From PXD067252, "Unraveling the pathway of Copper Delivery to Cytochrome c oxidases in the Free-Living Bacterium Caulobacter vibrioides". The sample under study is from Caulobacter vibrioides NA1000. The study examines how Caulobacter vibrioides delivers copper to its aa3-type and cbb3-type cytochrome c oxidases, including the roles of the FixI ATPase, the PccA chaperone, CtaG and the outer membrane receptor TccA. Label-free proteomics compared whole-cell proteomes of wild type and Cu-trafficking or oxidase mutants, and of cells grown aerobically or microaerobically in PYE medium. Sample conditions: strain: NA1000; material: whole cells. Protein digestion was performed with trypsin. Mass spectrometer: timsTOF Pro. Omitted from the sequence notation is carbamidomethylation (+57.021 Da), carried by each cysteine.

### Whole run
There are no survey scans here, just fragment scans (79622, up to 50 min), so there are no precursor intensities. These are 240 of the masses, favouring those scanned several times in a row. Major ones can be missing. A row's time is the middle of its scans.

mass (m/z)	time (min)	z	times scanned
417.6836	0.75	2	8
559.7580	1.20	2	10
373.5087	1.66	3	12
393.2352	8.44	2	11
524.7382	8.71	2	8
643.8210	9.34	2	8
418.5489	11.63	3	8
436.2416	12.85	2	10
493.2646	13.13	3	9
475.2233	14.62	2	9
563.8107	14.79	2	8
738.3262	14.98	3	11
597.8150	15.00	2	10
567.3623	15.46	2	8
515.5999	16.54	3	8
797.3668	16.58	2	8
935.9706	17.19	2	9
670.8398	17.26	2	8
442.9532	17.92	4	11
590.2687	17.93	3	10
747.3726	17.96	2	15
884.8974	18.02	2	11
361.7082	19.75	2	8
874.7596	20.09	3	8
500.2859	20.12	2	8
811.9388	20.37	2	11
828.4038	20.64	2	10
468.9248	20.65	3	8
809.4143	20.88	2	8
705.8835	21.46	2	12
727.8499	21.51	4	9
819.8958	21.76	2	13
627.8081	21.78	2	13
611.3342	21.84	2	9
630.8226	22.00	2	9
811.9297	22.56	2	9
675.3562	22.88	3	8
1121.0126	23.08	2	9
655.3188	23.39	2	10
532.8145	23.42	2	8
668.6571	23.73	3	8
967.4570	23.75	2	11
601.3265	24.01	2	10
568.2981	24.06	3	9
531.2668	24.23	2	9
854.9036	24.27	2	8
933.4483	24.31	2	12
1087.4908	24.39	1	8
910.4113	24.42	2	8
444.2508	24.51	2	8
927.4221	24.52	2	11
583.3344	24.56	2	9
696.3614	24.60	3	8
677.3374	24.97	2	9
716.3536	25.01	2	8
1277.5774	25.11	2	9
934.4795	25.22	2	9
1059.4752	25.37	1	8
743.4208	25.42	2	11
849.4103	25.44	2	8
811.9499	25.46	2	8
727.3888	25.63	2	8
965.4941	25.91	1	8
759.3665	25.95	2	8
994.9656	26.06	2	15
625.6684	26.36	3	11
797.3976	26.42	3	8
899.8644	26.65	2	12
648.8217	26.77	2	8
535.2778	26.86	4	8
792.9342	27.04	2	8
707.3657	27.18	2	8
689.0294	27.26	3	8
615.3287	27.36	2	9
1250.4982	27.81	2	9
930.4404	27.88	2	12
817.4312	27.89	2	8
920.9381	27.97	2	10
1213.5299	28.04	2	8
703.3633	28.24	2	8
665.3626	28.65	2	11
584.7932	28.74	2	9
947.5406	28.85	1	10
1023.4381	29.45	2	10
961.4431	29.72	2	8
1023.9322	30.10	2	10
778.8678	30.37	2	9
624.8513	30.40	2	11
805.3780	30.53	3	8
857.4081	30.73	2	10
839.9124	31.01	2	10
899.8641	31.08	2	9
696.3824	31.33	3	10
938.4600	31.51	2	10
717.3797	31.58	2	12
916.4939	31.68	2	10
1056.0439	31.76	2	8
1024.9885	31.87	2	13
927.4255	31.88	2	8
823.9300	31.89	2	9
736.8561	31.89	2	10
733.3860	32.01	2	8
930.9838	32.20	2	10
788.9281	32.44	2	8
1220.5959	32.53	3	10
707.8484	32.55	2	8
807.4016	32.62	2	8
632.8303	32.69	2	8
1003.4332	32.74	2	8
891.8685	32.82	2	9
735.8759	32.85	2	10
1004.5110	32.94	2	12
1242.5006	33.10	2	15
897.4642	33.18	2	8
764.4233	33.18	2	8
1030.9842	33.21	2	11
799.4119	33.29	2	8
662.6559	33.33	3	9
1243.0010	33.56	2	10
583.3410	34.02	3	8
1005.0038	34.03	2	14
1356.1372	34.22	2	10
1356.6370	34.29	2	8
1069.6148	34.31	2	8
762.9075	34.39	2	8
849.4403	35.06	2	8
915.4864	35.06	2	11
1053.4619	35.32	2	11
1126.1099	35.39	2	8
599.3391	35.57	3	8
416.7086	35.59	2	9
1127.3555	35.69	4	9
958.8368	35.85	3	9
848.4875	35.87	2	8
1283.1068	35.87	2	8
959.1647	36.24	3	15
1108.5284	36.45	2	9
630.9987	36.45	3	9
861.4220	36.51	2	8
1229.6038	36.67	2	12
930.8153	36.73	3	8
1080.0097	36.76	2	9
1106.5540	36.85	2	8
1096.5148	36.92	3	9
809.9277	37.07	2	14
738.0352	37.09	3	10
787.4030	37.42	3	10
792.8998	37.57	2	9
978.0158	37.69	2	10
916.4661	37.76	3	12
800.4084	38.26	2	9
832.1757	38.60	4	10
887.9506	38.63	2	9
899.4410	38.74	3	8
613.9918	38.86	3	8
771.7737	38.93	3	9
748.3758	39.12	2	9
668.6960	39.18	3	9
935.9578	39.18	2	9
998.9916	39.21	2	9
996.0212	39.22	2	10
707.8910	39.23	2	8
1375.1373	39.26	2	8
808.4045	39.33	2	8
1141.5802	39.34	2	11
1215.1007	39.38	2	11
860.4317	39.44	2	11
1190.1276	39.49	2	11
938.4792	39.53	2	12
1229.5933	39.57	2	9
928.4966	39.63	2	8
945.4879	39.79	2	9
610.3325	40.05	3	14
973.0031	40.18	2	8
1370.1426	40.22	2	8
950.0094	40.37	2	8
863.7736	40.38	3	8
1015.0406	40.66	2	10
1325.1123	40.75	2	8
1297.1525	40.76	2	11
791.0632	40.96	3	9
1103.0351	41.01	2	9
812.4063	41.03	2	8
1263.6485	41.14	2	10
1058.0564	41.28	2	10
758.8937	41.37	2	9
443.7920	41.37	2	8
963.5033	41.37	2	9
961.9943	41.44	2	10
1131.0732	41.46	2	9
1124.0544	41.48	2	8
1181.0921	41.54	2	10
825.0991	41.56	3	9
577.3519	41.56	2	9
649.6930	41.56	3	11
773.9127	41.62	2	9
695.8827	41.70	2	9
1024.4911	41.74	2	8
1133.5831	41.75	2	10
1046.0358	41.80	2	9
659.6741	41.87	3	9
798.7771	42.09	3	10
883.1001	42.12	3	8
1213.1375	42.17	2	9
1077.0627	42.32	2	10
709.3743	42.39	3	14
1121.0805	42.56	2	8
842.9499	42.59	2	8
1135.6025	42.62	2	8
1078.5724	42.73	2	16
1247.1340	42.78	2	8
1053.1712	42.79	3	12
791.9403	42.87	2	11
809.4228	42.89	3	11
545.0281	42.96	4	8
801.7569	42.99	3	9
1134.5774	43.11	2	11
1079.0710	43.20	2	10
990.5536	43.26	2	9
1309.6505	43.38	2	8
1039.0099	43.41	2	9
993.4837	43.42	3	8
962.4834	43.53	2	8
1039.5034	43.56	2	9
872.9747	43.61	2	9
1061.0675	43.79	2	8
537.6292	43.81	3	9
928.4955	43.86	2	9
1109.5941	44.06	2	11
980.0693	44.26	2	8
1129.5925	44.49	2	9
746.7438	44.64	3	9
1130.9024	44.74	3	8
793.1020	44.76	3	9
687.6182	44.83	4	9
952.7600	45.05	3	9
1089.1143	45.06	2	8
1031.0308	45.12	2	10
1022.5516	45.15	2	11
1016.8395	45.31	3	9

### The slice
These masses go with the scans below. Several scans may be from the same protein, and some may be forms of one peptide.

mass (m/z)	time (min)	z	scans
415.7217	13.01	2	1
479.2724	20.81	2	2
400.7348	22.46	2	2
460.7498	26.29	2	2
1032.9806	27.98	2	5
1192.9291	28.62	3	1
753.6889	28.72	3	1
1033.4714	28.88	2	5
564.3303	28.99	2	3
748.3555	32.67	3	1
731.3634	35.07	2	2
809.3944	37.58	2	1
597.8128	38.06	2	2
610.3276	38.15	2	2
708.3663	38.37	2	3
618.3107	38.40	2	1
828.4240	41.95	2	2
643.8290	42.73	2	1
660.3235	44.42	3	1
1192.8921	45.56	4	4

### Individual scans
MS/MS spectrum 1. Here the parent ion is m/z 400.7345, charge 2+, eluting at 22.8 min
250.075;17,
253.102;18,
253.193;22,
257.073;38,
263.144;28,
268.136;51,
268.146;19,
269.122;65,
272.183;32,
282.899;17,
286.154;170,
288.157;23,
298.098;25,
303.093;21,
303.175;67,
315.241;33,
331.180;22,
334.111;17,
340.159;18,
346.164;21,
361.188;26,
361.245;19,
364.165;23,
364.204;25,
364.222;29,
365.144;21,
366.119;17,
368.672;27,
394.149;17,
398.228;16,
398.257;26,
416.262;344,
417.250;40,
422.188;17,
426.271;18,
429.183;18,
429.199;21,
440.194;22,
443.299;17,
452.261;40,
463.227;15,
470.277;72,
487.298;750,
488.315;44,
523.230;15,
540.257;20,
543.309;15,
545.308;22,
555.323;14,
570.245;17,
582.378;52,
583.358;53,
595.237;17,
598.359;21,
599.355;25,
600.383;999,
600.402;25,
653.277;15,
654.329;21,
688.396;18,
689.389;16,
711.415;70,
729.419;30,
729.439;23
Ranking: {"AELALQR": 0.99}
Source protein: protein O-GlcNAc transferase (CCNA_01164, A0A0H3C799)
Assigned peaks:
250.075;17 <none>,
253.102;18 <none>,
253.193;22 <none>,
257.073;38 <none>,
263.144;28 <none>,
268.136;51 <none>,
268.146;19 <none>,
269.122;65 <none>,
272.183;32 <none>,
282.899;17 <none>,
286.154;170 <y2-NH3>,
288.157;23 <none>,
298.098;25 <none>,
303.093;21 <none>,
303.175;67 <y2>,
315.241;33 <none>,
331.180;22 <none>,
334.111;17 <none>,
340.159;18 <none>,
346.164;21 <none>,
361.188;26 <none>,
361.245;19 <none>,
364.165;23 <none>,
364.204;25 <none>,
364.222;29 <none>,
365.144;21 <none>,
366.119;17 <none>,
368.672;27 <none>,
394.149;17 <none>,
398.228;16 <none>,
398.257;26 <none>,
416.262;344 <y3>,
417.250;40 <none>,
422.188;17 <none>,
426.271;18 <internal LALQ>,
429.183;18 <none>,
429.199;21 <none>,
440.194;22 <none>,
443.299;17 <none>,
452.261;40 <none>,
463.227;15 <none>,
470.277;72 <y4-NH3>,
487.298;750 <y4>,
488.315;44 <none>,
523.230;15 <none>,
540.257;20 <none>,
543.309;15 <none>,
545.308;22 <none>,
555.323;14 <none>,
570.245;17 <none>,
582.378;52 <none>,
583.358;53 <y5-NH3>,
595.237;17 <none>,
598.359;21 <none>,
599.355;25 <none>,
600.383;999 <y5>,
600.402;25 <none>,
653.277;15 <none>,
654.329;21 <none>,
688.396;18 <none>,
689.389;16 <none>,
711.415;70 <y6-H2O>,
729.419;30 <y6>,
729.439;23 <none>

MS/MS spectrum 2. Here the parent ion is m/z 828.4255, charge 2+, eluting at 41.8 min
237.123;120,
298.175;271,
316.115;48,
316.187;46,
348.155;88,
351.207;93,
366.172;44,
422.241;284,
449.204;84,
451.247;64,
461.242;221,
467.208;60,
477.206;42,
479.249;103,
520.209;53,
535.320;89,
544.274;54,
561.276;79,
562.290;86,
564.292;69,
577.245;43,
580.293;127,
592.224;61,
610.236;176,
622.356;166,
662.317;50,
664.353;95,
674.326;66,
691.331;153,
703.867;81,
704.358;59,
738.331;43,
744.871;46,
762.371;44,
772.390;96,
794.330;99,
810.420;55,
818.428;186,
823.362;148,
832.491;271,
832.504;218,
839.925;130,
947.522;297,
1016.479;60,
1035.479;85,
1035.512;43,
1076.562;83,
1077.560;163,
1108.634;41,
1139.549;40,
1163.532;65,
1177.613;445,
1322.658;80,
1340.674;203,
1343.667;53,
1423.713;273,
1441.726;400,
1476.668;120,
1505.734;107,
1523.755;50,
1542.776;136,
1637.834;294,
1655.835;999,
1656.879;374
Ranking: {"ITTYTEDPLSIAGFK": 0.99}
Source protein: Ribosome maturation factor RimM (rimM, Q9A2B4)
Assigned peaks:
237.123;120 <none>,
298.175;271 <b3-H2O>,
316.115;48 <none>,
316.187;46 <b3>,
348.155;88 <none>,
351.207;93 <y3>,
366.172;44 <none>,
422.241;284 <y4>,
449.204;84 <none>,
451.247;64 <none>,
461.242;221 <b4-H2O>,
467.208;60 <none>,
477.206;42 <none>,
479.249;103 <b4>,
520.209;53 <none>,
535.320;89 <y5>,
544.274;54 <none>,
561.276;79 <none>,
562.290;86 <b5-H2O>,
564.292;69 <none>,
577.245;43 <none>,
580.293;127 <b5>,
592.224;61 <none>,
610.236;176 <none>,
622.356;166 <y6>,
662.317;50 <y12-NH3^2>,
664.353;95 <none>,
674.326;66 <none>,
691.331;153 <b6-H2O>,
703.867;81 <none>,
704.358;59 <none>,
738.331;43 <none>,
744.871;46 <none>,
762.371;44 <none>,
772.390;96 <none>,
794.330;99 <none>,
810.420;55 <none>,
818.428;186 <none>,
823.362;148 <none>,
832.491;271 <y8>,
832.504;218 <none>,
839.925;130 <none>,
947.522;297 <y9>,
1016.479;60 <b9-H2O>,
1035.479;85 <none>,
1035.512;43 <none>,
1076.562;83 <y10>,
1077.560;163 <none>,
1108.634;41 <none>,
1139.549;40 <none>,
1163.532;65 <none>,
1177.613;445 <y11>,
1322.658;80 <y12-H2O>,
1340.674;203 <y12>,
1343.667;53 <none>,
1423.713;273 <y13-H2O>,
1441.726;400 <y13>,
1476.668;120 <none>,
1505.734;107 <none>,
1523.755;50 <none>,
1542.776;136 <y14>,
1637.834;294 <none>,
1655.835;999 <none>,
1656.879;374 <none>

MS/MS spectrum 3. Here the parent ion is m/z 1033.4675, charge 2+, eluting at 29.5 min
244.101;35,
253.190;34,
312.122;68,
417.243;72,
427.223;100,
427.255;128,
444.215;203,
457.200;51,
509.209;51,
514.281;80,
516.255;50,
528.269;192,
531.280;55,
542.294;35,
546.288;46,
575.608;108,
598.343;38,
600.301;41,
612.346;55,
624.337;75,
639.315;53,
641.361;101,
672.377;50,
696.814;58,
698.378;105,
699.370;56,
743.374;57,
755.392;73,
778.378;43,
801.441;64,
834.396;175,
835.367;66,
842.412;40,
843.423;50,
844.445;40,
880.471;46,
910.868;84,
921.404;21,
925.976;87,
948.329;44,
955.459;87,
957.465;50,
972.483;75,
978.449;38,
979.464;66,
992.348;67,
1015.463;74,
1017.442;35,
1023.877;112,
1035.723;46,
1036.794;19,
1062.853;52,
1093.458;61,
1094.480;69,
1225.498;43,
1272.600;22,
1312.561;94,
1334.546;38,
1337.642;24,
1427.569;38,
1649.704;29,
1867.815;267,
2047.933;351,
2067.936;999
Ranking: {"VVVN[Deamidated]DLGGSMDGSGGSSEAAQK": 0.95}
Source protein: Short-chain alcohol dehydrogenase (CCNA_02178, A0A0H3C9R0)
Assigned peaks:
244.101;35 <none>,
253.190;34 <none>,
312.122;68 <none>,
417.243;72 <y4>,
427.223;100 <none>,
427.255;128 <none>,
444.215;203 <none>,
457.200;51 <none>,
509.209;51 <none>,
514.281;80 <none>,
516.255;50 <none>,
528.269;192 <b5>,
531.280;55 <none>,
542.294;35 <none>,
546.288;46 <y5>,
575.608;108 <none>,
598.343;38 <none>,
600.301;41 <none>,
612.346;55 <none>,
624.337;75 <none>,
639.315;53 <none>,
641.361;101 <b6>,
672.377;50 <none>,
696.814;58 <none>,
698.378;105 <b7>,
699.370;56 <none>,
743.374;57 <none>,
755.392;73 <b8>,
778.378;43 <none>,
801.441;64 <none>,
834.396;175 <y9>,
835.367;66 <none>,
842.412;40 <b9>,
843.423;50 <none>,
844.445;40 <none>,
880.471;46 <none>,
910.868;84 <none>,
921.404;21 <none>,
925.976;87 <none>,
948.329;44 <none>,
955.459;87 <b10-H2O>,
957.465;50 <none>,
972.483;75 <none>,
978.449;38 <y11>,
979.464;66 <none>,
992.348;67 <none>,
1015.463;74 <none>,
1017.442;35 <none>,
1023.877;112 <none>,
1035.723;46 <none>,
1036.794;19 <none>,
1062.853;52 <none>,
1093.458;61 <y12>,
1094.480;69 <none>,
1225.498;43 <none>,
1272.600;22 <none>,
1312.561;94 <none>,
1334.546;38 <none>,
1337.642;24 <none>,
1427.569;38 <none>,
1649.704;29 <b18>,
1867.815;267 <y20>,
2047.933;351 <none>,
2067.936;999 <none>

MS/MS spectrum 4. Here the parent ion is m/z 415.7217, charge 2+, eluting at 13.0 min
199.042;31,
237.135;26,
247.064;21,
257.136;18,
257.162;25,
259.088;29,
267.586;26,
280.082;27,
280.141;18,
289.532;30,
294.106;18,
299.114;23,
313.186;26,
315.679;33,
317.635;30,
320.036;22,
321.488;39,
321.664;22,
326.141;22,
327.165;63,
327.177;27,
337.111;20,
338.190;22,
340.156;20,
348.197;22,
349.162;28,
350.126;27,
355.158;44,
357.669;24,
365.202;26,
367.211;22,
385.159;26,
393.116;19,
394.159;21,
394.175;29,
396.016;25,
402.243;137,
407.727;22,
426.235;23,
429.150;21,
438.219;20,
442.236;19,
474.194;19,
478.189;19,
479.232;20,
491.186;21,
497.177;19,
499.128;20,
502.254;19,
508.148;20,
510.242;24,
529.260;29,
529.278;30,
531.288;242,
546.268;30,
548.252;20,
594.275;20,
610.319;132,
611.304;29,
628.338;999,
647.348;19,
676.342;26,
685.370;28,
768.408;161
Ranking: {"TTPEQVR": 0.95}
Source protein: protein O-GlcNAc transferase (CCNA_01164, A0A0H3C799)
Assigned peaks:
199.042;31 <none>,
237.135;26 <none>,
247.064;21 <none>,
257.136;18 <none>,
257.162;25 <y2-NH3>,
259.088;29 <none>,
267.586;26 <none>,
280.082;27 <none>,
280.141;18 <none>,
289.532;30 <none>,
294.106;18 <none>,
299.114;23 <none>,
313.186;26 <none>,
315.679;33 <none>,
317.635;30 <none>,
320.036;22 <none>,
321.488;39 <none>,
321.664;22 <none>,
326.141;22 <none>,
327.165;63 <none>,
327.177;27 <none>,
337.111;20 <none>,
338.190;22 <none>,
340.156;20 <none>,
348.197;22 <none>,
349.162;28 <none>,
350.126;27 <none>,
355.158;44 <none>,
357.669;24 <none>,
365.202;26 <y6^2>,
367.211;22 <none>,
385.159;26 <none>,
393.116;19 <none>,
394.159;21 <none>,
394.175;29 <none>,
396.016;25 <none>,
402.243;137 <y3>,
407.727;22 <none>,
426.235;23 <none>,
429.150;21 <none>,
438.219;20 <none>,
442.236;19 <none>,
474.194;19 <none>,
478.189;19 <none>,
479.232;20 <none>,
491.186;21 <none>,
497.177;19 <none>,
499.128;20 <none>,
502.254;19 <none>,
508.148;20 <none>,
510.242;24 <none>,
529.260;29 <none>,
529.278;30 <none>,
531.288;242 <y4>,
546.268;30 <none>,
548.252;20 <none>,
594.275;20 <none>,
610.319;132 <y5-H2O>,
611.304;29 <y5-NH3>,
628.338;999 <y5>,
647.348;19 <none>,
676.342;26 <none>,
685.370;28 <none>,
768.408;161 <none>

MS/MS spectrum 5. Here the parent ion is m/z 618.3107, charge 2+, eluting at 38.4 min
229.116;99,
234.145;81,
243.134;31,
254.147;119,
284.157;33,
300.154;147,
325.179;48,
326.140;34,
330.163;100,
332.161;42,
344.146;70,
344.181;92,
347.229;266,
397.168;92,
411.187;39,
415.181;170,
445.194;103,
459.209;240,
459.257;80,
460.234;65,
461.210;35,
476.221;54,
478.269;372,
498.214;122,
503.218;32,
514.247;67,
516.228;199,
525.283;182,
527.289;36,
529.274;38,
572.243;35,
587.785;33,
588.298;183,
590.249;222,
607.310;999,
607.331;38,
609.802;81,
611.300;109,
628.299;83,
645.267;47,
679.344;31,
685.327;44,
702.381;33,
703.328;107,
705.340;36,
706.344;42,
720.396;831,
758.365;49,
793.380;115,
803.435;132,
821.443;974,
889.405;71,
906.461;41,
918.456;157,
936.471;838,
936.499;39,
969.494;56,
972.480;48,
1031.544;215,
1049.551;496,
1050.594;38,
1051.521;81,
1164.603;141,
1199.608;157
Ranking: {"ADLDTLEMLSK": 0.99}
Source protein: protein O-GlcNAc transferase (CCNA_01164, A0A0H3C799)
Assigned peaks:
229.116;99 <internal DL>,
234.145;81 <y2>,
243.134;31 <internal LE>,
254.147;119 <none>,
284.157;33 <none>,
300.154;147 <b3>,
325.179;48 <none>,
326.140;34 <none>,
330.163;100 <internal LDT>,
332.161;42 <internal MLS>,
344.146;70 <internal DLD>,
344.181;92 <internal TLE>,
347.229;266 <y3>,
397.168;92 <b4-H2O>,
411.187;39 <none>,
415.181;170 <b4>,
445.194;103 <internal DLDT>,
459.209;240 <internal DTLE>,
459.257;80 <none>,
460.234;65 <y8-NH3^2>,
461.210;35 <internal EMLS>,
476.221;54 <none>,
478.269;372 <y4>,
498.214;122 <b5-H2O>,
503.218;32 <none>,
514.247;67 <none>,
516.228;199 <b5>,
525.283;182 <y9^2>,
527.289;36 <none>,
529.274;38 <none>,
572.243;35 <none>,
587.785;33 <none>,
588.298;183 <none>,
590.249;222 <none>,
607.310;999 <y5>,
607.331;38 <none>,
609.802;81 <parent-NH3^2>,
611.300;109 <b6-H2O>,
628.299;83 <none>,
645.267;47 <none>,
679.344;31 <none>,
685.327;44 <none>,
702.381;33 <y6-H2O>,
703.328;107 <none>,
705.340;36 <none>,
706.344;42 <none>,
720.396;831 <y6>,
758.365;49 <b7>,
793.380;115 <none>,
803.435;132 <y7-H2O>,
821.443;974 <y7>,
889.405;71 <b8>,
906.461;41 <none>,
918.456;157 <y8-H2O>,
936.471;838 <y8>,
936.499;39 <none>,
969.494;56 <none>,
972.480;48 <none>,
1031.544;215 <y9-H2O>,
1049.551;496 <y9>,
1050.594;38 <none>,
1051.521;81 <none>,
1164.603;141 <y10>,
1199.608;157 <none>

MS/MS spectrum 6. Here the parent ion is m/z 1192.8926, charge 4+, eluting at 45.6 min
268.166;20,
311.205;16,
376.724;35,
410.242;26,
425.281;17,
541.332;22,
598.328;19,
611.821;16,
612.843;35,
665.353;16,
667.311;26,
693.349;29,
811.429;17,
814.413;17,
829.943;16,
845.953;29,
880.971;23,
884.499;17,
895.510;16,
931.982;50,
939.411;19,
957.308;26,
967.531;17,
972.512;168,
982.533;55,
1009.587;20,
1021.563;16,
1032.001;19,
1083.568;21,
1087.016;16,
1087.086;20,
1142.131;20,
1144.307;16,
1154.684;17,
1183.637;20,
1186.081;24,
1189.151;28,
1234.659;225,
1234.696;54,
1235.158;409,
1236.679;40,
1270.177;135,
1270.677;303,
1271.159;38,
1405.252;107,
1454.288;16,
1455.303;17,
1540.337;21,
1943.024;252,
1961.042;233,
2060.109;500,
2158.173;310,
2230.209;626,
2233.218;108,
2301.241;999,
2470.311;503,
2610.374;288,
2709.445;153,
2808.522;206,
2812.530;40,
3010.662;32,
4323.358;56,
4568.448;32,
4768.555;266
Ranking: no reliable match

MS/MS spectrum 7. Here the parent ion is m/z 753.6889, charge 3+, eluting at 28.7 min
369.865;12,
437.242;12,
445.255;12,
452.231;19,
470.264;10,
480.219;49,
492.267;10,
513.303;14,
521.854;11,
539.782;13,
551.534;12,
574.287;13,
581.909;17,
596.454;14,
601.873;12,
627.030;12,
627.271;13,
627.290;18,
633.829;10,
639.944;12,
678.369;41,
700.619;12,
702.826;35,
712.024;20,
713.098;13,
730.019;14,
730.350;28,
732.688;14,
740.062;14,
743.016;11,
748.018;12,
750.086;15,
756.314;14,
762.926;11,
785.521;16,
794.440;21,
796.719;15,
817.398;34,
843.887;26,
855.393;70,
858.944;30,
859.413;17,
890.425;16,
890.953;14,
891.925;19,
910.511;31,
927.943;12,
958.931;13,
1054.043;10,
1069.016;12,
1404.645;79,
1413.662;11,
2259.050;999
Ranking: {"AAAEHFIDIRPM[Oxidation]SDDEAAQR": 0.90}
Source protein: protein O-GlcNAc transferase (CCNA_01164, A0A0H3C799)
Assigned peaks:
369.865;12 <none>,
437.242;12 <none>,
445.255;12 <y4>,
452.231;19 <none>,
470.264;10 <none>,
480.219;49 <b5>,
492.267;10 <none>,
513.303;14 <none>,
521.854;11 <none>,
539.782;13 <none>,
551.534;12 <none>,
574.287;13 <y5>,
581.909;17 <none>,
596.454;14 <none>,
601.873;12 <none>,
627.030;12 <none>,
627.271;13 <none>,
627.290;18 <b6>,
633.829;10 <none>,
639.944;12 <none>,
678.369;41 <none>,
700.619;12 <none>,
702.826;35 <y12^2>,
712.024;20 <none>,
713.098;13 <none>,
730.019;14 <none>,
730.350;28 <none>,
732.688;14 <none>,
740.062;14 <none>,
743.016;11 <none>,
748.018;12 <parent-NH3^3>,
750.086;15 <none>,
756.314;14 <none>,
762.926;11 <none>,
785.521;16 <none>,
794.440;21 <none>,
796.719;15 <none>,
817.398;34 <none>,
843.887;26 <none>,
855.393;70 <b8>,
858.944;30 <none>,
859.413;17 <none>,
890.425;16 <y15^2>,
890.953;14 <none>,
891.925;19 <none>,
910.511;31 <none>,
927.943;12 <none>,
958.931;13 <y16^2>,
1054.043;10 <none>,
1069.016;12 <none>,
1404.645;79 <y12>,
1413.662;11 <none>,
2259.050;999 <none>

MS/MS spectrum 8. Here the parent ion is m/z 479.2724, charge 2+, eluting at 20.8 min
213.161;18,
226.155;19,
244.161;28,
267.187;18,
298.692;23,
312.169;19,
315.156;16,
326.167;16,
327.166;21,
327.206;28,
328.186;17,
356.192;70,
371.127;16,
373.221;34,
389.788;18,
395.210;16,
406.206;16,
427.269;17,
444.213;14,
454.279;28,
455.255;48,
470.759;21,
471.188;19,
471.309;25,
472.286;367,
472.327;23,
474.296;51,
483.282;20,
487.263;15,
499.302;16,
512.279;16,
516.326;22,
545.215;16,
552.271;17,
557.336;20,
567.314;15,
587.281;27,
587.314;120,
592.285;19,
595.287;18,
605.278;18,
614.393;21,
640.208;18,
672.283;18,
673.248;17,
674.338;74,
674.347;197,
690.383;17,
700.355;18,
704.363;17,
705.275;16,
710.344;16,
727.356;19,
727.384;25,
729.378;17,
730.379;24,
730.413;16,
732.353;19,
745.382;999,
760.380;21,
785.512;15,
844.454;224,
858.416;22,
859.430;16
Ranking: {"IVASDVPTR": 0.99}
Source protein: protein O-GlcNAc transferase (CCNA_01164, A0A0H3C799)
Assigned peaks:
213.161;18 <b2>,
226.155;19 <none>,
244.161;28 <none>,
267.187;18 <none>,
298.692;23 <none>,
312.169;19 <none>,
315.156;16 <none>,
326.167;16 <none>,
327.166;21 <none>,
327.206;28 <none>,
328.186;17 <none>,
356.192;70 <y3-NH3>,
371.127;16 <none>,
373.221;34 <y3>,
389.788;18 <none>,
395.210;16 <none>,
406.206;16 <none>,
427.269;17 <none>,
444.213;14 <none>,
454.279;28 <y4-H2O>,
455.255;48 <y4-NH3>,
470.759;21 <parent-NH3^2>,
471.188;19 <none>,
471.309;25 <none>,
472.286;367 <y4>,
472.327;23 <none>,
474.296;51 <none>,
483.282;20 <none>,
487.263;15 <none>,
499.302;16 <none>,
512.279;16 <none>,
516.326;22 <none>,
545.215;16 <none>,
552.271;17 <none>,
557.336;20 <none>,
567.314;15 <b6-H2O>,
587.281;27 <none>,
587.314;120 <y5>,
592.285;19 <none>,
595.287;18 <none>,
605.278;18 <none>,
614.393;21 <none>,
640.208;18 <none>,
672.283;18 <none>,
673.248;17 <none>,
674.338;74 <none>,
674.347;197 <y6>,
690.383;17 <none>,
700.355;18 <none>,
704.363;17 <none>,
705.275;16 <none>,
710.344;16 <none>,
727.356;19 <none>,
727.384;25 <y7-H2O>,
729.378;17 <none>,
730.379;24 <none>,
730.413;16 <none>,
732.353;19 <none>,
745.382;999 <y7>,
760.380;21 <none>,
785.512;15 <none>,
844.454;224 <y8>,
858.416;22 <none>,
859.430;16 <none>

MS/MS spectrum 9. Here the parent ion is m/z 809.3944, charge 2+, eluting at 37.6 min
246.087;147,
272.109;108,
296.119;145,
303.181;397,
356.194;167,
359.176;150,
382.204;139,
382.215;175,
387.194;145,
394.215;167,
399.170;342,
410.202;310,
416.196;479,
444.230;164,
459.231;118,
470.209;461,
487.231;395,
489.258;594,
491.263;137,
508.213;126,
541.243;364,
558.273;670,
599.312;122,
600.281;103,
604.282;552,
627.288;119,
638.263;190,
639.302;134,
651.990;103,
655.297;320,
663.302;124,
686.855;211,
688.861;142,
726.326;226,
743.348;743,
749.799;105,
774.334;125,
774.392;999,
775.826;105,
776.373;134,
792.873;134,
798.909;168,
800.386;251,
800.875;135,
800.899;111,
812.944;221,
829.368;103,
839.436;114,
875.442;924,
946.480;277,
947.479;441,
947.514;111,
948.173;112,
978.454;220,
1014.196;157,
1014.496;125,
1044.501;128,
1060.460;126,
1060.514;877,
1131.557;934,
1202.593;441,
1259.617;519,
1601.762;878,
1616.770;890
Ranking: {"MNLGAANATGLDWGAR": 0.99}
Source protein: DUF3089 domain-containing protein (CCNA_01500, A0A0H3C6S2)
Assigned peaks:
246.087;147 <b2>,
272.109;108 <none>,
296.119;145 <none>,
303.181;397 <y3>,
356.194;167 <internal NLGA>,
359.176;150 <b3>,
382.204;139 <none>,
382.215;175 <none>,
387.194;145 <none>,
394.215;167 <none>,
399.170;342 <b4-NH3>,
410.202;310 <none>,
416.196;479 <b4>,
444.230;164 <none>,
459.231;118 <none>,
470.209;461 <b5-NH3>,
487.231;395 <b5>,
489.258;594 <y4>,
491.263;137 <none>,
508.213;126 <none>,
541.243;364 <b6-NH3>,
558.273;670 <b6>,
599.312;122 <none>,
600.281;103 <none>,
604.282;552 <y5>,
627.288;119 <none>,
638.263;190 <none>,
639.302;134 <none>,
651.990;103 <none>,
655.297;320 <b7-NH3>,
663.302;124 <none>,
686.855;211 <y14^2>,
688.861;142 <none>,
726.326;226 <b8-NH3>,
743.348;743 <b8>,
749.799;105 <none>,
774.334;125 <none>,
774.392;999 <y7>,
775.826;105 <none>,
776.373;134 <none>,
792.873;134 <none>,
798.909;168 <none>,
800.386;251 <parent-H2O^2>,
800.875;135 <parent-NH3^2>,
800.899;111 <none>,
812.944;221 <none>,
829.368;103 <none>,
839.436;114 <none>,
875.442;924 <y8>,
946.480;277 <y9>,
947.479;441 <none>,
947.514;111 <none>,
948.173;112 <none>,
978.454;220 <none>,
1014.196;157 <none>,
1014.496;125 <b11>,
1044.501;128 <none>,
1060.460;126 <none>,
1060.514;877 <y10>,
1131.557;934 <y11>,
1202.593;441 <y12>,
1259.617;519 <y13>,
1601.762;878 <none>,
1616.770;890 <none>

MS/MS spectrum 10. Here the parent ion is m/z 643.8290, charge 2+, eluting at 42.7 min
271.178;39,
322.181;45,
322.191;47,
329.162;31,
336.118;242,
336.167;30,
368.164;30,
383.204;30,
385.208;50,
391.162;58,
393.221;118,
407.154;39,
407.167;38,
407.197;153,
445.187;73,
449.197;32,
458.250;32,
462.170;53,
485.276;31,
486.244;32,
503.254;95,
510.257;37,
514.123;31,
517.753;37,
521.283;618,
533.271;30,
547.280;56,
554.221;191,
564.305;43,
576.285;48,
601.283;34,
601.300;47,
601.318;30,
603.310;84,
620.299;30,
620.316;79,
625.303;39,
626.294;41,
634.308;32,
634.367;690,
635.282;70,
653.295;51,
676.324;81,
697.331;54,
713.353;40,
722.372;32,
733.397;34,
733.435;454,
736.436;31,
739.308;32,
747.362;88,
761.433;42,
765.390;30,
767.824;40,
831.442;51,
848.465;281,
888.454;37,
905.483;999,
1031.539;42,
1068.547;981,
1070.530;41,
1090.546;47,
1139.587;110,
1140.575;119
Ranking: {"FAYGDVLQAFR": 0.99}
Source protein: DUF3089 domain-containing protein (CCNA_01500, A0A0H3C6S2)
Assigned peaks:
271.178;39 <none>,
322.181;45 <none>,
322.191;47 <y2>,
329.162;31 <none>,
336.118;242 <internal YGD>,
336.167;30 <none>,
368.164;30 <none>,
383.204;30 <none>,
385.208;50 <internal GDVL>,
391.162;58 <none>,
393.221;118 <y3>,
407.154;39 <internal AYGD>,
407.167;38 <none>,
407.197;153 <none>,
445.187;73 <none>,
449.197;32 <none>,
458.250;32 <none>,
462.170;53 <none>,
485.276;31 <none>,
486.244;32 <none>,
503.254;95 <none>,
510.257;37 <none>,
514.123;31 <none>,
517.753;37 <none>,
521.283;618 <y4>,
533.271;30 <none>,
547.280;56 <none>,
554.221;191 <b5>,
564.305;43 <none>,
576.285;48 <none>,
601.283;34 <none>,
601.300;47 <none>,
601.318;30 <none>,
603.310;84 <none>,
620.299;30 <none>,
620.316;79 <none>,
625.303;39 <a6>,
626.294;41 <none>,
634.308;32 <none>,
634.367;690 <y5>,
635.282;70 <b6-H2O>,
653.295;51 <b6>,
676.324;81 <none>,
697.331;54 <none>,
713.353;40 <none>,
722.372;32 <none>,
733.397;34 <none>,
733.435;454 <y6>,
736.436;31 <none>,
739.308;32 <none>,
747.362;88 <none>,
761.433;42 <none>,
765.390;30 <none>,
767.824;40 <none>,
831.442;51 <y7-NH3>,
848.465;281 <y7>,
888.454;37 <y8-NH3>,
905.483;999 <y8>,
1031.539;42 <none>,
1068.547;981 <y9>,
1070.530;41 <none>,
1090.546;47 <none>,
1139.587;110 <y10>,
1140.575;119 <none>

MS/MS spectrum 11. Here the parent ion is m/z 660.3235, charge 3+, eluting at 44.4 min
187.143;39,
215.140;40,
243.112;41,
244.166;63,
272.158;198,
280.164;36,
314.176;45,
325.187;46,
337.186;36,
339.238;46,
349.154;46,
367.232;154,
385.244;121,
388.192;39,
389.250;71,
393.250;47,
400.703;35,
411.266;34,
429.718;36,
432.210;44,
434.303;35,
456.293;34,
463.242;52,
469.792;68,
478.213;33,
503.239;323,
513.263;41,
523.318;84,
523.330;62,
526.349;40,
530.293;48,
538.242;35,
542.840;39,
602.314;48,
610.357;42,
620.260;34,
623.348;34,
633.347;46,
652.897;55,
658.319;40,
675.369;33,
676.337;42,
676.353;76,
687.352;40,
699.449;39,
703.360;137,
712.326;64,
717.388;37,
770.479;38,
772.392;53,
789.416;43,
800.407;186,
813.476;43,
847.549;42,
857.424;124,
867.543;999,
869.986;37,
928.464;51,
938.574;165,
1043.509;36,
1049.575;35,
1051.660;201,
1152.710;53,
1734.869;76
Ranking: {"YQGLVDLFDAGPTVACPR": 0.90}
Source protein: Arginine N-succinyltransferase, beta chain (CCNA_01678, A0A0H3CA03)
Assigned peaks:
187.143;39 <none>,
215.140;40 <none>,
243.112;41 <none>,
244.166;63 <none>,
272.158;198 <none>,
280.164;36 <none>,
314.176;45 <none>,
325.187;46 <none>,
337.186;36 <none>,
339.238;46 <none>,
349.154;46 <b3>,
367.232;154 <none>,
385.244;121 <none>,
388.192;39 <none>,
389.250;71 <none>,
393.250;47 <none>,
400.703;35 <y7^2>,
411.266;34 <none>,
429.718;36 <none>,
432.210;44 <y3>,
434.303;35 <none>,
456.293;34 <none>,
463.242;52 <none>,
469.792;68 <none>,
478.213;33 <none>,
503.239;323 <y4>,
513.263;41 <none>,
523.318;84 <none>,
523.330;62 <none>,
526.349;40 <none>,
530.293;48 <none>,
538.242;35 <none>,
542.840;39 <none>,
602.314;48 <y5>,
610.357;42 <none>,
620.260;34 <none>,
623.348;34 <none>,
633.347;46 <none>,
652.897;55 <none>,
658.319;40 <b6-H2O>,
675.369;33 <none>,
676.337;42 <b6>,
676.353;76 <none>,
687.352;40 <none>,
699.449;39 <none>,
703.360;137 <y6>,
712.326;64 <none>,
717.388;37 <none>,
770.479;38 <none>,
772.392;53 <b7-NH3>,
789.416;43 <b7>,
800.407;186 <y7>,
813.476;43 <none>,
847.549;42 <none>,
857.424;124 <y8>,
867.543;999 <none>,
869.986;37 <none>,
928.464;51 <y9>,
938.574;165 <none>,
1043.509;36 <y10>,
1049.575;35 <none>,
1051.660;201 <none>,
1152.710;53 <none>,
1734.869;76 <none>

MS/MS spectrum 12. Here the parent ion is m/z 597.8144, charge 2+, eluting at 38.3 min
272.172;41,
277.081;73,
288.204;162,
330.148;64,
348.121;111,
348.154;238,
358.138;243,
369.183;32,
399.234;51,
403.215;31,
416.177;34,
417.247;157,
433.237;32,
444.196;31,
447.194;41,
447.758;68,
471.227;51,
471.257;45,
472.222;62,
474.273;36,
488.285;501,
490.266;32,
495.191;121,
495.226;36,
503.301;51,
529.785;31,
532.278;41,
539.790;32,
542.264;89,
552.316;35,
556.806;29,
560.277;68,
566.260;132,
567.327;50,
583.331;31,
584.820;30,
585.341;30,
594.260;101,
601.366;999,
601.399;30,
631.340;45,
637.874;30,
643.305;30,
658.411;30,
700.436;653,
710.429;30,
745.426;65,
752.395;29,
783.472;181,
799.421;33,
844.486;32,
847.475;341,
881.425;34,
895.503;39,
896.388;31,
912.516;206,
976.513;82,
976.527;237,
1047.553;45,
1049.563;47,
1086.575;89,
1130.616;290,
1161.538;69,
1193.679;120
Ranking: {"FAEM[Oxidation]VLAELR": 0.99}
Source protein: Arginine N-succinyltransferase, beta chain (CCNA_01678, A0A0H3CA03)
Assigned peaks:
272.172;41 <none>,
277.081;73 <none>,
288.204;162 <y2>,
330.148;64 <b3-H2O>,
348.121;111 <internal AEM[Oxidation]>,
348.154;238 <b3>,
358.138;243 <none>,
369.183;32 <none>,
399.234;51 <y3-H2O>,
403.215;31 <none>,
416.177;34 <none>,
417.247;157 <y3>,
433.237;32 <none>,
444.196;31 <none>,
447.194;41 <internal AEM[Oxidation]V>,
447.758;68 <none>,
471.227;51 <none>,
471.257;45 <y4-NH3>,
472.222;62 <none>,
474.273;36 <none>,
488.285;501 <y4>,
490.266;32 <none>,
495.191;121 <b4>,
495.226;36 <none>,
503.301;51 <none>,
529.785;31 <none>,
532.278;41 <none>,
539.790;32 <none>,
542.264;89 <none>,
552.316;35 <none>,
556.806;29 <none>,
560.277;68 <none>,
566.260;132 <none>,
567.327;50 <none>,
583.331;31 <none>,
584.820;30 <none>,
585.341;30 <none>,
594.260;101 <b5>,
601.366;999 <y5>,
601.399;30 <none>,
631.340;45 <none>,
637.874;30 <none>,
643.305;30 <none>,
658.411;30 <none>,
700.436;653 <y6>,
710.429;30 <none>,
745.426;65 <none>,
752.395;29 <none>,
783.472;181 <y7-CH4SO>,
799.421;33 <none>,
844.486;32 <none>,
847.475;341 <y7>,
881.425;34 <none>,
895.503;39 <none>,
896.388;31 <none>,
912.516;206 <y8-CH4SO>,
976.513;82 <y8>,
976.527;237 <none>,
1047.553;45 <y9>,
1049.563;47 <none>,
1086.575;89 <none>,
1130.616;290 <none>,
1161.538;69 <none>,
1193.679;120 <none>

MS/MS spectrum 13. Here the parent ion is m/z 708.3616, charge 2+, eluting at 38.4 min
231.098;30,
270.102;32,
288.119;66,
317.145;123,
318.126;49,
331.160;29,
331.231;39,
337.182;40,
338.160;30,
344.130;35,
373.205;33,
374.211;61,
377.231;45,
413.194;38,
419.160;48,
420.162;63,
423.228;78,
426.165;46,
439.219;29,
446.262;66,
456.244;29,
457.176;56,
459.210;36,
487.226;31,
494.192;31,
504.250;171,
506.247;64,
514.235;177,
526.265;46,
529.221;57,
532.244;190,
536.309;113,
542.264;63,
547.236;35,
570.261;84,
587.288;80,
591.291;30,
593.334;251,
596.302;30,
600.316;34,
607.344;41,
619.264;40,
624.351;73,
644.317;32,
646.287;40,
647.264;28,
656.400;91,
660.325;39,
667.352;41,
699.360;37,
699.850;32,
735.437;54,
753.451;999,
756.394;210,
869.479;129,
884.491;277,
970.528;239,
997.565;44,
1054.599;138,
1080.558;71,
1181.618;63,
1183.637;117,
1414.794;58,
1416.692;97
Ranking: {"MTEGLMPPEVLAK": 0.90}
Source protein: Short-chain alcohol dehydrogenase (CCNA_02178, A0A0H3C9R0)
Assigned peaks:
231.098;30 <internal TE>,
270.102;32 <none>,
288.119;66 <internal TEG>,
317.145;123 <none>,
318.126;49 <none>,
331.160;29 <none>,
331.231;39 <y3>,
337.182;40 <none>,
338.160;30 <none>,
344.130;35 <b3-H2O>,
373.205;33 <none>,
374.211;61 <none>,
377.231;45 <y7^2>,
413.194;38 <none>,
419.160;48 <b4>,
420.162;63 <none>,
423.228;78 <none>,
426.165;46 <none>,
439.219;29 <none>,
446.262;66 <none>,
456.244;29 <none>,
457.176;56 <none>,
459.210;36 <none>,
487.226;31 <none>,
494.192;31 <none>,
504.250;171 <a5>,
506.247;64 <none>,
514.235;177 <b5-H2O>,
526.265;46 <none>,
529.221;57 <none>,
532.244;190 <b5>,
536.309;113 <internal PPEVL>,
542.264;63 <none>,
547.236;35 <none>,
570.261;84 <none>,
587.288;80 <none>,
591.291;30 <none>,
593.334;251 <none>,
596.302;30 <none>,
600.316;34 <none>,
607.344;41 <internal PPEVLA>,
619.264;40 <none>,
624.351;73 <none>,
644.317;32 <none>,
646.287;40 <none>,
647.264;28 <none>,
656.400;91 <y6>,
660.325;39 <none>,
667.352;41 <none>,
699.360;37 <parent-H2O^2>,
699.850;32 <parent-NH3^2>,
735.437;54 <y7-H2O>,
753.451;999 <y7>,
756.394;210 <none>,
869.479;129 <none>,
884.491;277 <y8>,
970.528;239 <none>,
997.565;44 <y9>,
1054.599;138 <y10>,
1080.558;71 <none>,
1181.618;63 <none>,
1183.637;117 <y11>,
1414.794;58 <none>,
1416.692;97 <none>

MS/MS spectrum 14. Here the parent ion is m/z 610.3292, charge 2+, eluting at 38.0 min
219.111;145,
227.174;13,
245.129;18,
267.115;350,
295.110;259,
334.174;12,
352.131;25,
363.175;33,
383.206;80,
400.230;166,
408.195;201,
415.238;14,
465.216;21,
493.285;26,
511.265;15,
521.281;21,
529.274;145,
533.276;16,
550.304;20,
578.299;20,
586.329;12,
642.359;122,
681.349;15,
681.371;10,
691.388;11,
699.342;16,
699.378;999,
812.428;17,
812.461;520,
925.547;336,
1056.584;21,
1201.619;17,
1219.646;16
Ranking: {"YMLIGIEPQR": 0.99}
Source protein: Arginine N-succinyltransferase, beta chain (CCNA_01678, A0A0H3CA03)
Assigned peaks:
219.111;145 <none>,
227.174;13 <internal LI>,
245.129;18 <none>,
267.115;350 <a2>,
295.110;259 <b2>,
334.174;12 <none>,
352.131;25 <none>,
363.175;33 <none>,
383.206;80 <y3-NH3>,
400.230;166 <y3>,
408.195;201 <b3>,
415.238;14 <internal MLIG>,
465.216;21 <none>,
493.285;26 <a4>,
511.265;15 <y4-H2O>,
521.281;21 <b4>,
529.274;145 <y4>,
533.276;16 <none>,
550.304;20 <a5>,
578.299;20 <b5>,
586.329;12 <none>,
642.359;122 <y5>,
681.349;15 <none>,
681.371;10 <y6-H2O>,
691.388;11 <b6>,
699.342;16 <none>,
699.378;999 <y6>,
812.428;17 <none>,
812.461;520 <y7>,
925.547;336 <y8>,
1056.584;21 <y9>,
1201.619;17 <none>,
1219.646;16 <parent>

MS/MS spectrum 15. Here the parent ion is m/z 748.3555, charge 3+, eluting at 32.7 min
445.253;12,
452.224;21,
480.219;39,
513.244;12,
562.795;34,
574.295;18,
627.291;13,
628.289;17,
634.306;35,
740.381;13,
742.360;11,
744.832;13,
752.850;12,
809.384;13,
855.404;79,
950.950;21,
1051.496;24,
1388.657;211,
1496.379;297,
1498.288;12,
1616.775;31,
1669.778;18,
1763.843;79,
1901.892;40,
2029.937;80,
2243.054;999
Relative to scan 7, this peptide measures about 16.00 Da lighter. Recurring here: scan 7's b5, b6, b8, y4 and y5. Shifted by that mass, divided by the ion's charge: scan 7's y12 to 1388.657, y16^2 to 950.950.
Ranking: {"AAAEHFIDIRPMSDDEAAQR": 0.90}
Source protein: protein O-GlcNAc transferase (CCNA_01164, A0A0H3C799)
Assigned peaks:
445.253;12 <y4>,
452.224;21 <a5>,
480.219;39 <b5>,
513.244;12 <internal HFID>,
562.795;34 <b10^2>,
574.295;18 <y5>,
627.291;13 <b6>,
628.289;17 <none>,
634.306;35 <none>,
740.381;13 <b7>,
742.360;11 <parent-H2O^3>,
744.832;13 <none>,
752.850;12 <none>,
809.384;13 <none>,
855.404;79 <b8>,
950.950;21 <y16^2>,
1051.496;24 <none>,
1388.657;211 <y12>,
1496.379;297 <none>,
1498.288;12 <none>,
1616.775;31 <y14>,
1669.778;18 <b15>,
1763.843;79 <y15>,
1901.892;40 <none>,
2029.937;80 <y17>,
2243.054;999 <parent>

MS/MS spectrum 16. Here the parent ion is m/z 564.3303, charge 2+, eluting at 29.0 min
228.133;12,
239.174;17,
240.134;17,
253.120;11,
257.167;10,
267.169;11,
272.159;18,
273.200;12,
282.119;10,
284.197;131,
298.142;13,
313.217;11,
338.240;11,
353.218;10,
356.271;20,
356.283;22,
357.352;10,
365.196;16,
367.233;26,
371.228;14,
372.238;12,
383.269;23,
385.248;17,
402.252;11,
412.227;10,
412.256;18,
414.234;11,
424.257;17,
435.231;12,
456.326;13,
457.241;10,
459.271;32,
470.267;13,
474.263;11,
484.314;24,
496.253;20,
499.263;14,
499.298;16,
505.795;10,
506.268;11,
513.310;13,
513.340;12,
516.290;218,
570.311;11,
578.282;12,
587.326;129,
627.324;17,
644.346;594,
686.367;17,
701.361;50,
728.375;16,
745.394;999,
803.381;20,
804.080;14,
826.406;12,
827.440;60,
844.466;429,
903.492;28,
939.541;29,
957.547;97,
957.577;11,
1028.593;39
Ranking: {"VAIVTGAGGGLGR": 0.99}
Source protein: Short-chain alcohol dehydrogenase (CCNA_02178, A0A0H3C9R0)
Assigned peaks:
228.133;12 <internal GGL>,
239.174;17 <none>,
240.134;17 <none>,
253.120;11 <none>,
257.167;10 <none>,
267.169;11 <none>,
272.159;18 <none>,
273.200;12 <none>,
282.119;10 <none>,
284.197;131 <b3>,
298.142;13 <none>,
313.217;11 <none>,
338.240;11 <none>,
353.218;10 <none>,
356.271;20 <none>,
356.283;22 <none>,
357.352;10 <none>,
365.196;16 <none>,
367.233;26 <none>,
371.228;14 <internal IVTG>,
372.238;12 <none>,
383.269;23 <b4>,
385.248;17 <internal AIVT>,
402.252;11 <y4>,
412.227;10 <none>,
412.256;18 <none>,
414.234;11 <none>,
424.257;17 <none>,
435.231;12 <none>,
456.326;13 <none>,
457.241;10 <none>,
459.271;32 <y5>,
470.267;13 <y11-H2O^2>,
474.263;11 <none>,
484.314;24 <b5>,
496.253;20 <none>,
499.263;14 <y6-NH3>,
499.298;16 <none>,
505.795;10 <y12-H2O^2>,
506.268;11 <none>,
513.310;13 <none>,
513.340;12 <none>,
516.290;218 <y6>,
570.311;11 <none>,
578.282;12 <none>,
587.326;129 <y7>,
627.324;17 <y8-NH3>,
644.346;594 <y8>,
686.367;17 <none>,
701.361;50 <none>,
728.375;16 <y9-NH3>,
745.394;999 <y9>,
803.381;20 <none>,
804.080;14 <none>,
826.406;12 <none>,
827.440;60 <y10-NH3>,
844.466;429 <y10>,
903.492;28 <none>,
939.541;29 <y11-H2O>,
957.547;97 <y11>,
957.577;11 <none>,
1028.593;39 <y12>

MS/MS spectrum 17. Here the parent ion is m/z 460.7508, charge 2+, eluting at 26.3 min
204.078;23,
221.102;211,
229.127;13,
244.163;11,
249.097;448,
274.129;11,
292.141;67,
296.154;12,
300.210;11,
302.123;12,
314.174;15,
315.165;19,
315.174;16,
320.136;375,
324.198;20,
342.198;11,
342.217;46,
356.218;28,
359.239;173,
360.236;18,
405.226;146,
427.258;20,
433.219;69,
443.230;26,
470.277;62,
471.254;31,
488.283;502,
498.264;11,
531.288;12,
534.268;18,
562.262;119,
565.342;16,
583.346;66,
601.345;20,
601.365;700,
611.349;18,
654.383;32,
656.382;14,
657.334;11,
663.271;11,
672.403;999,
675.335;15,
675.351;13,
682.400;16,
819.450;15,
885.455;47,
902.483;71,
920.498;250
Ranking: {"[Gln->pyro-Glu]-QHALELAR": 0.99}
Source protein: Short-chain alcohol dehydrogenase (CCNA_02178, A0A0H3C9R0)
Assigned peaks:
204.078;23 <none>,
221.102;211 <a2>,
229.127;13 <y2-NH3>,
244.163;11 <none>,
249.097;448 <b2>,
274.129;11 <none>,
292.141;67 <a3>,
296.154;12 <none>,
300.210;11 <none>,
302.123;12 <b3-H2O>,
314.174;15 <internal ALE>,
315.165;19 <none>,
315.174;16 <none>,
320.136;375 <b3>,
324.198;20 <none>,
342.198;11 <none>,
342.217;46 <y3-NH3>,
356.218;28 <internal LEL>,
359.239;173 <y3>,
360.236;18 <none>,
405.226;146 <a4>,
427.258;20 <internal ALEL>,
433.219;69 <b4>,
443.230;26 <none>,
470.277;62 <y4-H2O>,
471.254;31 <y4-NH3>,
488.283;502 <y4>,
498.264;11 <none>,
531.288;12 <none>,
534.268;18 <a5>,
562.262;119 <b5>,
565.342;16 <none>,
583.346;66 <none>,
601.345;20 <none>,
601.365;700 <y5>,
611.349;18 <none>,
654.383;32 <none>,
656.382;14 <none>,
657.334;11 <b6-H2O>,
663.271;11 <none>,
672.403;999 <y6>,
675.335;15 <none>,
675.351;13 <b6>,
682.400;16 <none>,
819.450;15 <none>,
885.455;47 <none>,
902.483;71 <none>,
920.498;250 <parent>

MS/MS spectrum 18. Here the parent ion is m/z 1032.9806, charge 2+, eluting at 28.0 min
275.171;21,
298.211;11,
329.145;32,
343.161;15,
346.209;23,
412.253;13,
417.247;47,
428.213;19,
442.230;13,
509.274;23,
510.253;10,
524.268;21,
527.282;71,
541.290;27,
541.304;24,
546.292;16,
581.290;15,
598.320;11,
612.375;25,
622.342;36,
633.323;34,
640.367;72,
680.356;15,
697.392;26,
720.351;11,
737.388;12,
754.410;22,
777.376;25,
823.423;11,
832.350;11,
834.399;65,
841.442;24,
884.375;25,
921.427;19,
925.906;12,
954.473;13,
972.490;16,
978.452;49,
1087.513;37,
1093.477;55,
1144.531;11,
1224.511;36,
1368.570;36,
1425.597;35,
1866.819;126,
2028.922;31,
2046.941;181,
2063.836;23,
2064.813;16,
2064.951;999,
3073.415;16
Compared with scan 3, the neutral mass is about 0.97 Da lighter. Recurring here: that scan's y4, y5, y9, y11 and y12. Shifted by that mass: that scan's b7 to 697.392, b8 to 754.410, b9 to 841.442, y20 to 1866.819.
Ranking: {"VVVNDLGGSMDGSGGSSEAAQK": 0.99}
Source protein: Short-chain alcohol dehydrogenase (CCNA_02178, A0A0H3C9R0)
Assigned peaks:
275.171;21 <y2>,
298.211;11 <b3>,
329.145;32 <internal VND>,
343.161;15 <internal NDL>,
346.209;23 <y3>,
412.253;13 <b4>,
417.247;47 <y4>,
428.213;19 <internal VVND>,
442.230;13 <internal VNDL>,
509.274;23 <b5-H2O>,
510.253;10 <b5-NH3>,
524.268;21 <none>,
527.282;71 <b5>,
541.290;27 <none>,
541.304;24 <none>,
546.292;16 <y5>,
581.290;15 <none>,
598.320;11 <none>,
612.375;25 <a6>,
622.342;36 <none>,
633.323;34 <y6>,
640.367;72 <b6>,
680.356;15 <b7-NH3>,
697.392;26 <b7>,
720.351;11 <y7>,
737.388;12 <b8-NH3>,
754.410;22 <b8>,
777.376;25 <y8>,
823.423;11 <b9-H2O>,
832.350;11 <none>,
834.399;65 <y9>,
841.442;24 <b9>,
884.375;25 <y19^2>,
921.427;19 <y10>,
925.906;12 <none>,
954.473;13 <b10-H2O>,
972.490;16 <b10>,
978.452;49 <y11>,
1087.513;37 <b11>,
1093.477;55 <y12>,
1144.531;11 <b12>,
1224.511;36 <y13>,
1368.570;36 <y15>,
1425.597;35 <y16>,
1866.819;126 <y20>,
2028.922;31 <none>,
2046.941;181 <none>,
2063.836;23 <none>,
2064.813;16 <none>,
2064.951;999 <parent>,
3073.415;16 <none>

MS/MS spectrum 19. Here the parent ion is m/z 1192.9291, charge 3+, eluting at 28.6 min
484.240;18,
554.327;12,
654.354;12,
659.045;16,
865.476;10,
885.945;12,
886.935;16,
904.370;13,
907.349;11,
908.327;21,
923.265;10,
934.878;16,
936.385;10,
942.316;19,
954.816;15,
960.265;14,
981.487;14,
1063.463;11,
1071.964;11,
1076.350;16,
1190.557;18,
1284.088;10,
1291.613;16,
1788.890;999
Ranking: {"LADLFLDTTPYGAHTTASDALWMAVPVLTWSGR": 0.60}
Source protein: protein O-GlcNAc transferase (CCNA_01164, A0A0H3C799), if the peptide is right
Assigned peaks:
484.240;18 <none>,
554.327;12 <none>,
654.354;12 <none>,
659.045;16 <none>,
865.476;10 <none>,
885.945;12 <b17-H2O^2>,
886.935;16 <none>,
904.370;13 <none>,
907.349;11 <none>,
908.327;21 <none>,
923.265;10 <none>,
934.878;16 <none>,
936.385;10 <none>,
942.316;19 <none>,
954.816;15 <none>,
960.265;14 <none>,
981.487;14 <none>,
1063.463;11 <none>,
1071.964;11 <none>,
1076.350;16 <none>,
1190.557;18 <none>,
1284.088;10 <none>,
1291.613;16 <none>,
1788.890;999 <b17>

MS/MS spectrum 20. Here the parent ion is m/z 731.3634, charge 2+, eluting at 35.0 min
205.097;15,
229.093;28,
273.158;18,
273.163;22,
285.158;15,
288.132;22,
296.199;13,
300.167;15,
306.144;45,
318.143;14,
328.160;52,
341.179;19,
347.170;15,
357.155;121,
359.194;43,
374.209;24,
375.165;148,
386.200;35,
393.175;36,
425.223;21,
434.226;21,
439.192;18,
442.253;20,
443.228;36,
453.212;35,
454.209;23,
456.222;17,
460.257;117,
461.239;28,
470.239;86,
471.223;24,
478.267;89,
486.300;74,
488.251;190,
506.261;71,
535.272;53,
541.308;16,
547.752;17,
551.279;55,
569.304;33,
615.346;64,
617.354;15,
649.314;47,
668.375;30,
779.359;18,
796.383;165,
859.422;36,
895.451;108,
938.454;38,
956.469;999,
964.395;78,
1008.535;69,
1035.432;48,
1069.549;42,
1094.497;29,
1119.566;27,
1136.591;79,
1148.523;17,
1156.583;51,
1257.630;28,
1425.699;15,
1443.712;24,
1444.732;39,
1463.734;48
Ranking: {"GFTSLPEDEPTLR": 0.99}
Source protein: Arginine N-succinyltransferase, beta chain (CCNA_01678, A0A0H3CA03)
Assigned peaks:
205.097;15 <b2>,
229.093;28 <none>,
273.158;18 <none>,
273.163;22 <none>,
285.158;15 <none>,
288.132;22 <b3-H2O>,
296.199;13 <none>,
300.167;15 <none>,
306.144;45 <b3>,
318.143;14 <none>,
328.160;52 <none>,
341.179;19 <none>,
347.170;15 <none>,
357.155;121 <none>,
359.194;43 <none>,
374.209;24 <none>,
375.165;148 <b4-H2O>,
386.200;35 <none>,
393.175;36 <b4>,
425.223;21 <none>,
434.226;21 <none>,
439.192;18 <none>,
442.253;20 <none>,
443.228;36 <none>,
453.212;35 <none>,
454.209;23 <none>,
456.222;17 <none>,
460.257;117 <none>,
461.239;28 <none>,
470.239;86 <none>,
471.223;24 <none>,
478.267;89 <a5>,
486.300;74 <y4>,
488.251;190 <b5-H2O>,
506.261;71 <b5>,
535.272;53 <y9^2>,
541.308;16 <none>,
547.752;17 <none>,
551.279;55 <none>,
569.304;33 <none>,
615.346;64 <y5>,
617.354;15 <none>,
649.314;47 <none>,
668.375;30 <none>,
779.359;18 <none>,
796.383;165 <none>,
859.422;36 <y7>,
895.451;108 <none>,
938.454;38 <y8-H2O>,
956.469;999 <y8>,
964.395;78 <none>,
1008.535;69 <none>,
1035.432;48 <none>,
1069.549;42 <y9>,
1094.497;29 <none>,
1119.566;27 <none>,
1136.591;79 <none>,
1148.523;17 <none>,
1156.583;51 <y10>,
1257.630;28 <y11>,
1425.699;15 <none>,
1443.712;24 <none>,
1444.732;39 <none>,
1463.734;48 <none>

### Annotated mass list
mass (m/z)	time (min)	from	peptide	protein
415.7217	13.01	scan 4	TTPEQVR	protein O-GlcNAc transferase (A0A0H3C799)
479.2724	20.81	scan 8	IVASDVPTR	protein O-GlcNAc transferase (A0A0H3C799)
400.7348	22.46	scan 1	AELALQR	protein O-GlcNAc transferase (A0A0H3C799)
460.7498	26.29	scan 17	[Gln->pyro-Glu]-QHALELAR	Short-chain alcohol dehydrogenase (A0A0H3C9R0)
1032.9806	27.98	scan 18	VVVNDLGGSMDGSGGSSEAAQK	Short-chain alcohol dehydrogenase (A0A0H3C9R0)
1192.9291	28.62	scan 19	LADLFLDTTPYGAHTTASDALWMAVPVLTWSGR (uncertain)	protein O-GlcNAc transferase (A0A0H3C799), if the peptide is right
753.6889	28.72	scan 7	AAAEHFIDIRPM[Oxidation]SDDEAAQR	protein O-GlcNAc transferase (A0A0H3C799)
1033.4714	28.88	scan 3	VVVN[Deamidated]DLGGSMDGSGGSSEAAQK	Short-chain alcohol dehydrogenase (A0A0H3C9R0)
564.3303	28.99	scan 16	VAIVTGAGGGLGR	Short-chain alcohol dehydrogenase (A0A0H3C9R0)
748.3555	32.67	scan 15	AAAEHFIDIRPMSDDEAAQR	protein O-GlcNAc transferase (A0A0H3C799)
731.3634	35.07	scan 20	GFTSLPEDEPTLR	Arginine N-succinyltransferase, beta chain (A0A0H3CA03)
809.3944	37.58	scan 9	MNLGAANATGLDWGAR	DUF3089 domain-containing protein (A0A0H3C6S2)
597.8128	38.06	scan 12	FAEM[Oxidation]VLAELR	Arginine N-succinyltransferase, beta chain (A0A0H3CA03)
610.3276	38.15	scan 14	YMLIGIEPQR	Arginine N-succinyltransferase, beta chain (A0A0H3CA03)
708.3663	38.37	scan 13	MTEGLMPPEVLAK	Short-chain alcohol dehydrogenase (A0A0H3C9R0)
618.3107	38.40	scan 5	ADLDTLEMLSK	protein O-GlcNAc transferase (A0A0H3C799)
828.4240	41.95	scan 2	ITTYTEDPLSIAGFK	rimM
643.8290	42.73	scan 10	FAYGDVLQAFR	DUF3089 domain-containing protein (A0A0H3C6S2)
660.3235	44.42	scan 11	YQGLVDLFDAGPTVACPR	Arginine N-succinyltransferase, beta chain (A0A0H3CA03)
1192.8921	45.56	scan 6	unknown	-

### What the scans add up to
- Scans 1, 4, 5, 7, 8 and 15: 5 peptides of protein O-GlcNAc transferase (CCNA_01164, A0A0H3C799). These scans cover residues 2-12, 152-158, 230-236, 302-321 and 404-412 of its 672 residues. Scan 19 may belong here too.
- Scans 3, 13, 16, 17 and 18: 4 peptides of Short-chain alcohol dehydrogenase (CCNA_02178, A0A0H3C9R0). These scans cover residues 10-30, 35-56 and 202-214 of its 301 residues.
- Scans 9 and 10: 2 peptides of DUF3089 domain-containing protein (CCNA_01500, A0A0H3C6S2). These scans cover residues 152-162 and 294-309 of its 384 residues.
- Scans 11, 12, 14 and 20: 4 peptides of Arginine N-succinyltransferase, beta chain (CCNA_01678, A0A0H3CA03). These scans cover residues 25-37, 145-164 and 246-263 of its 334 residues.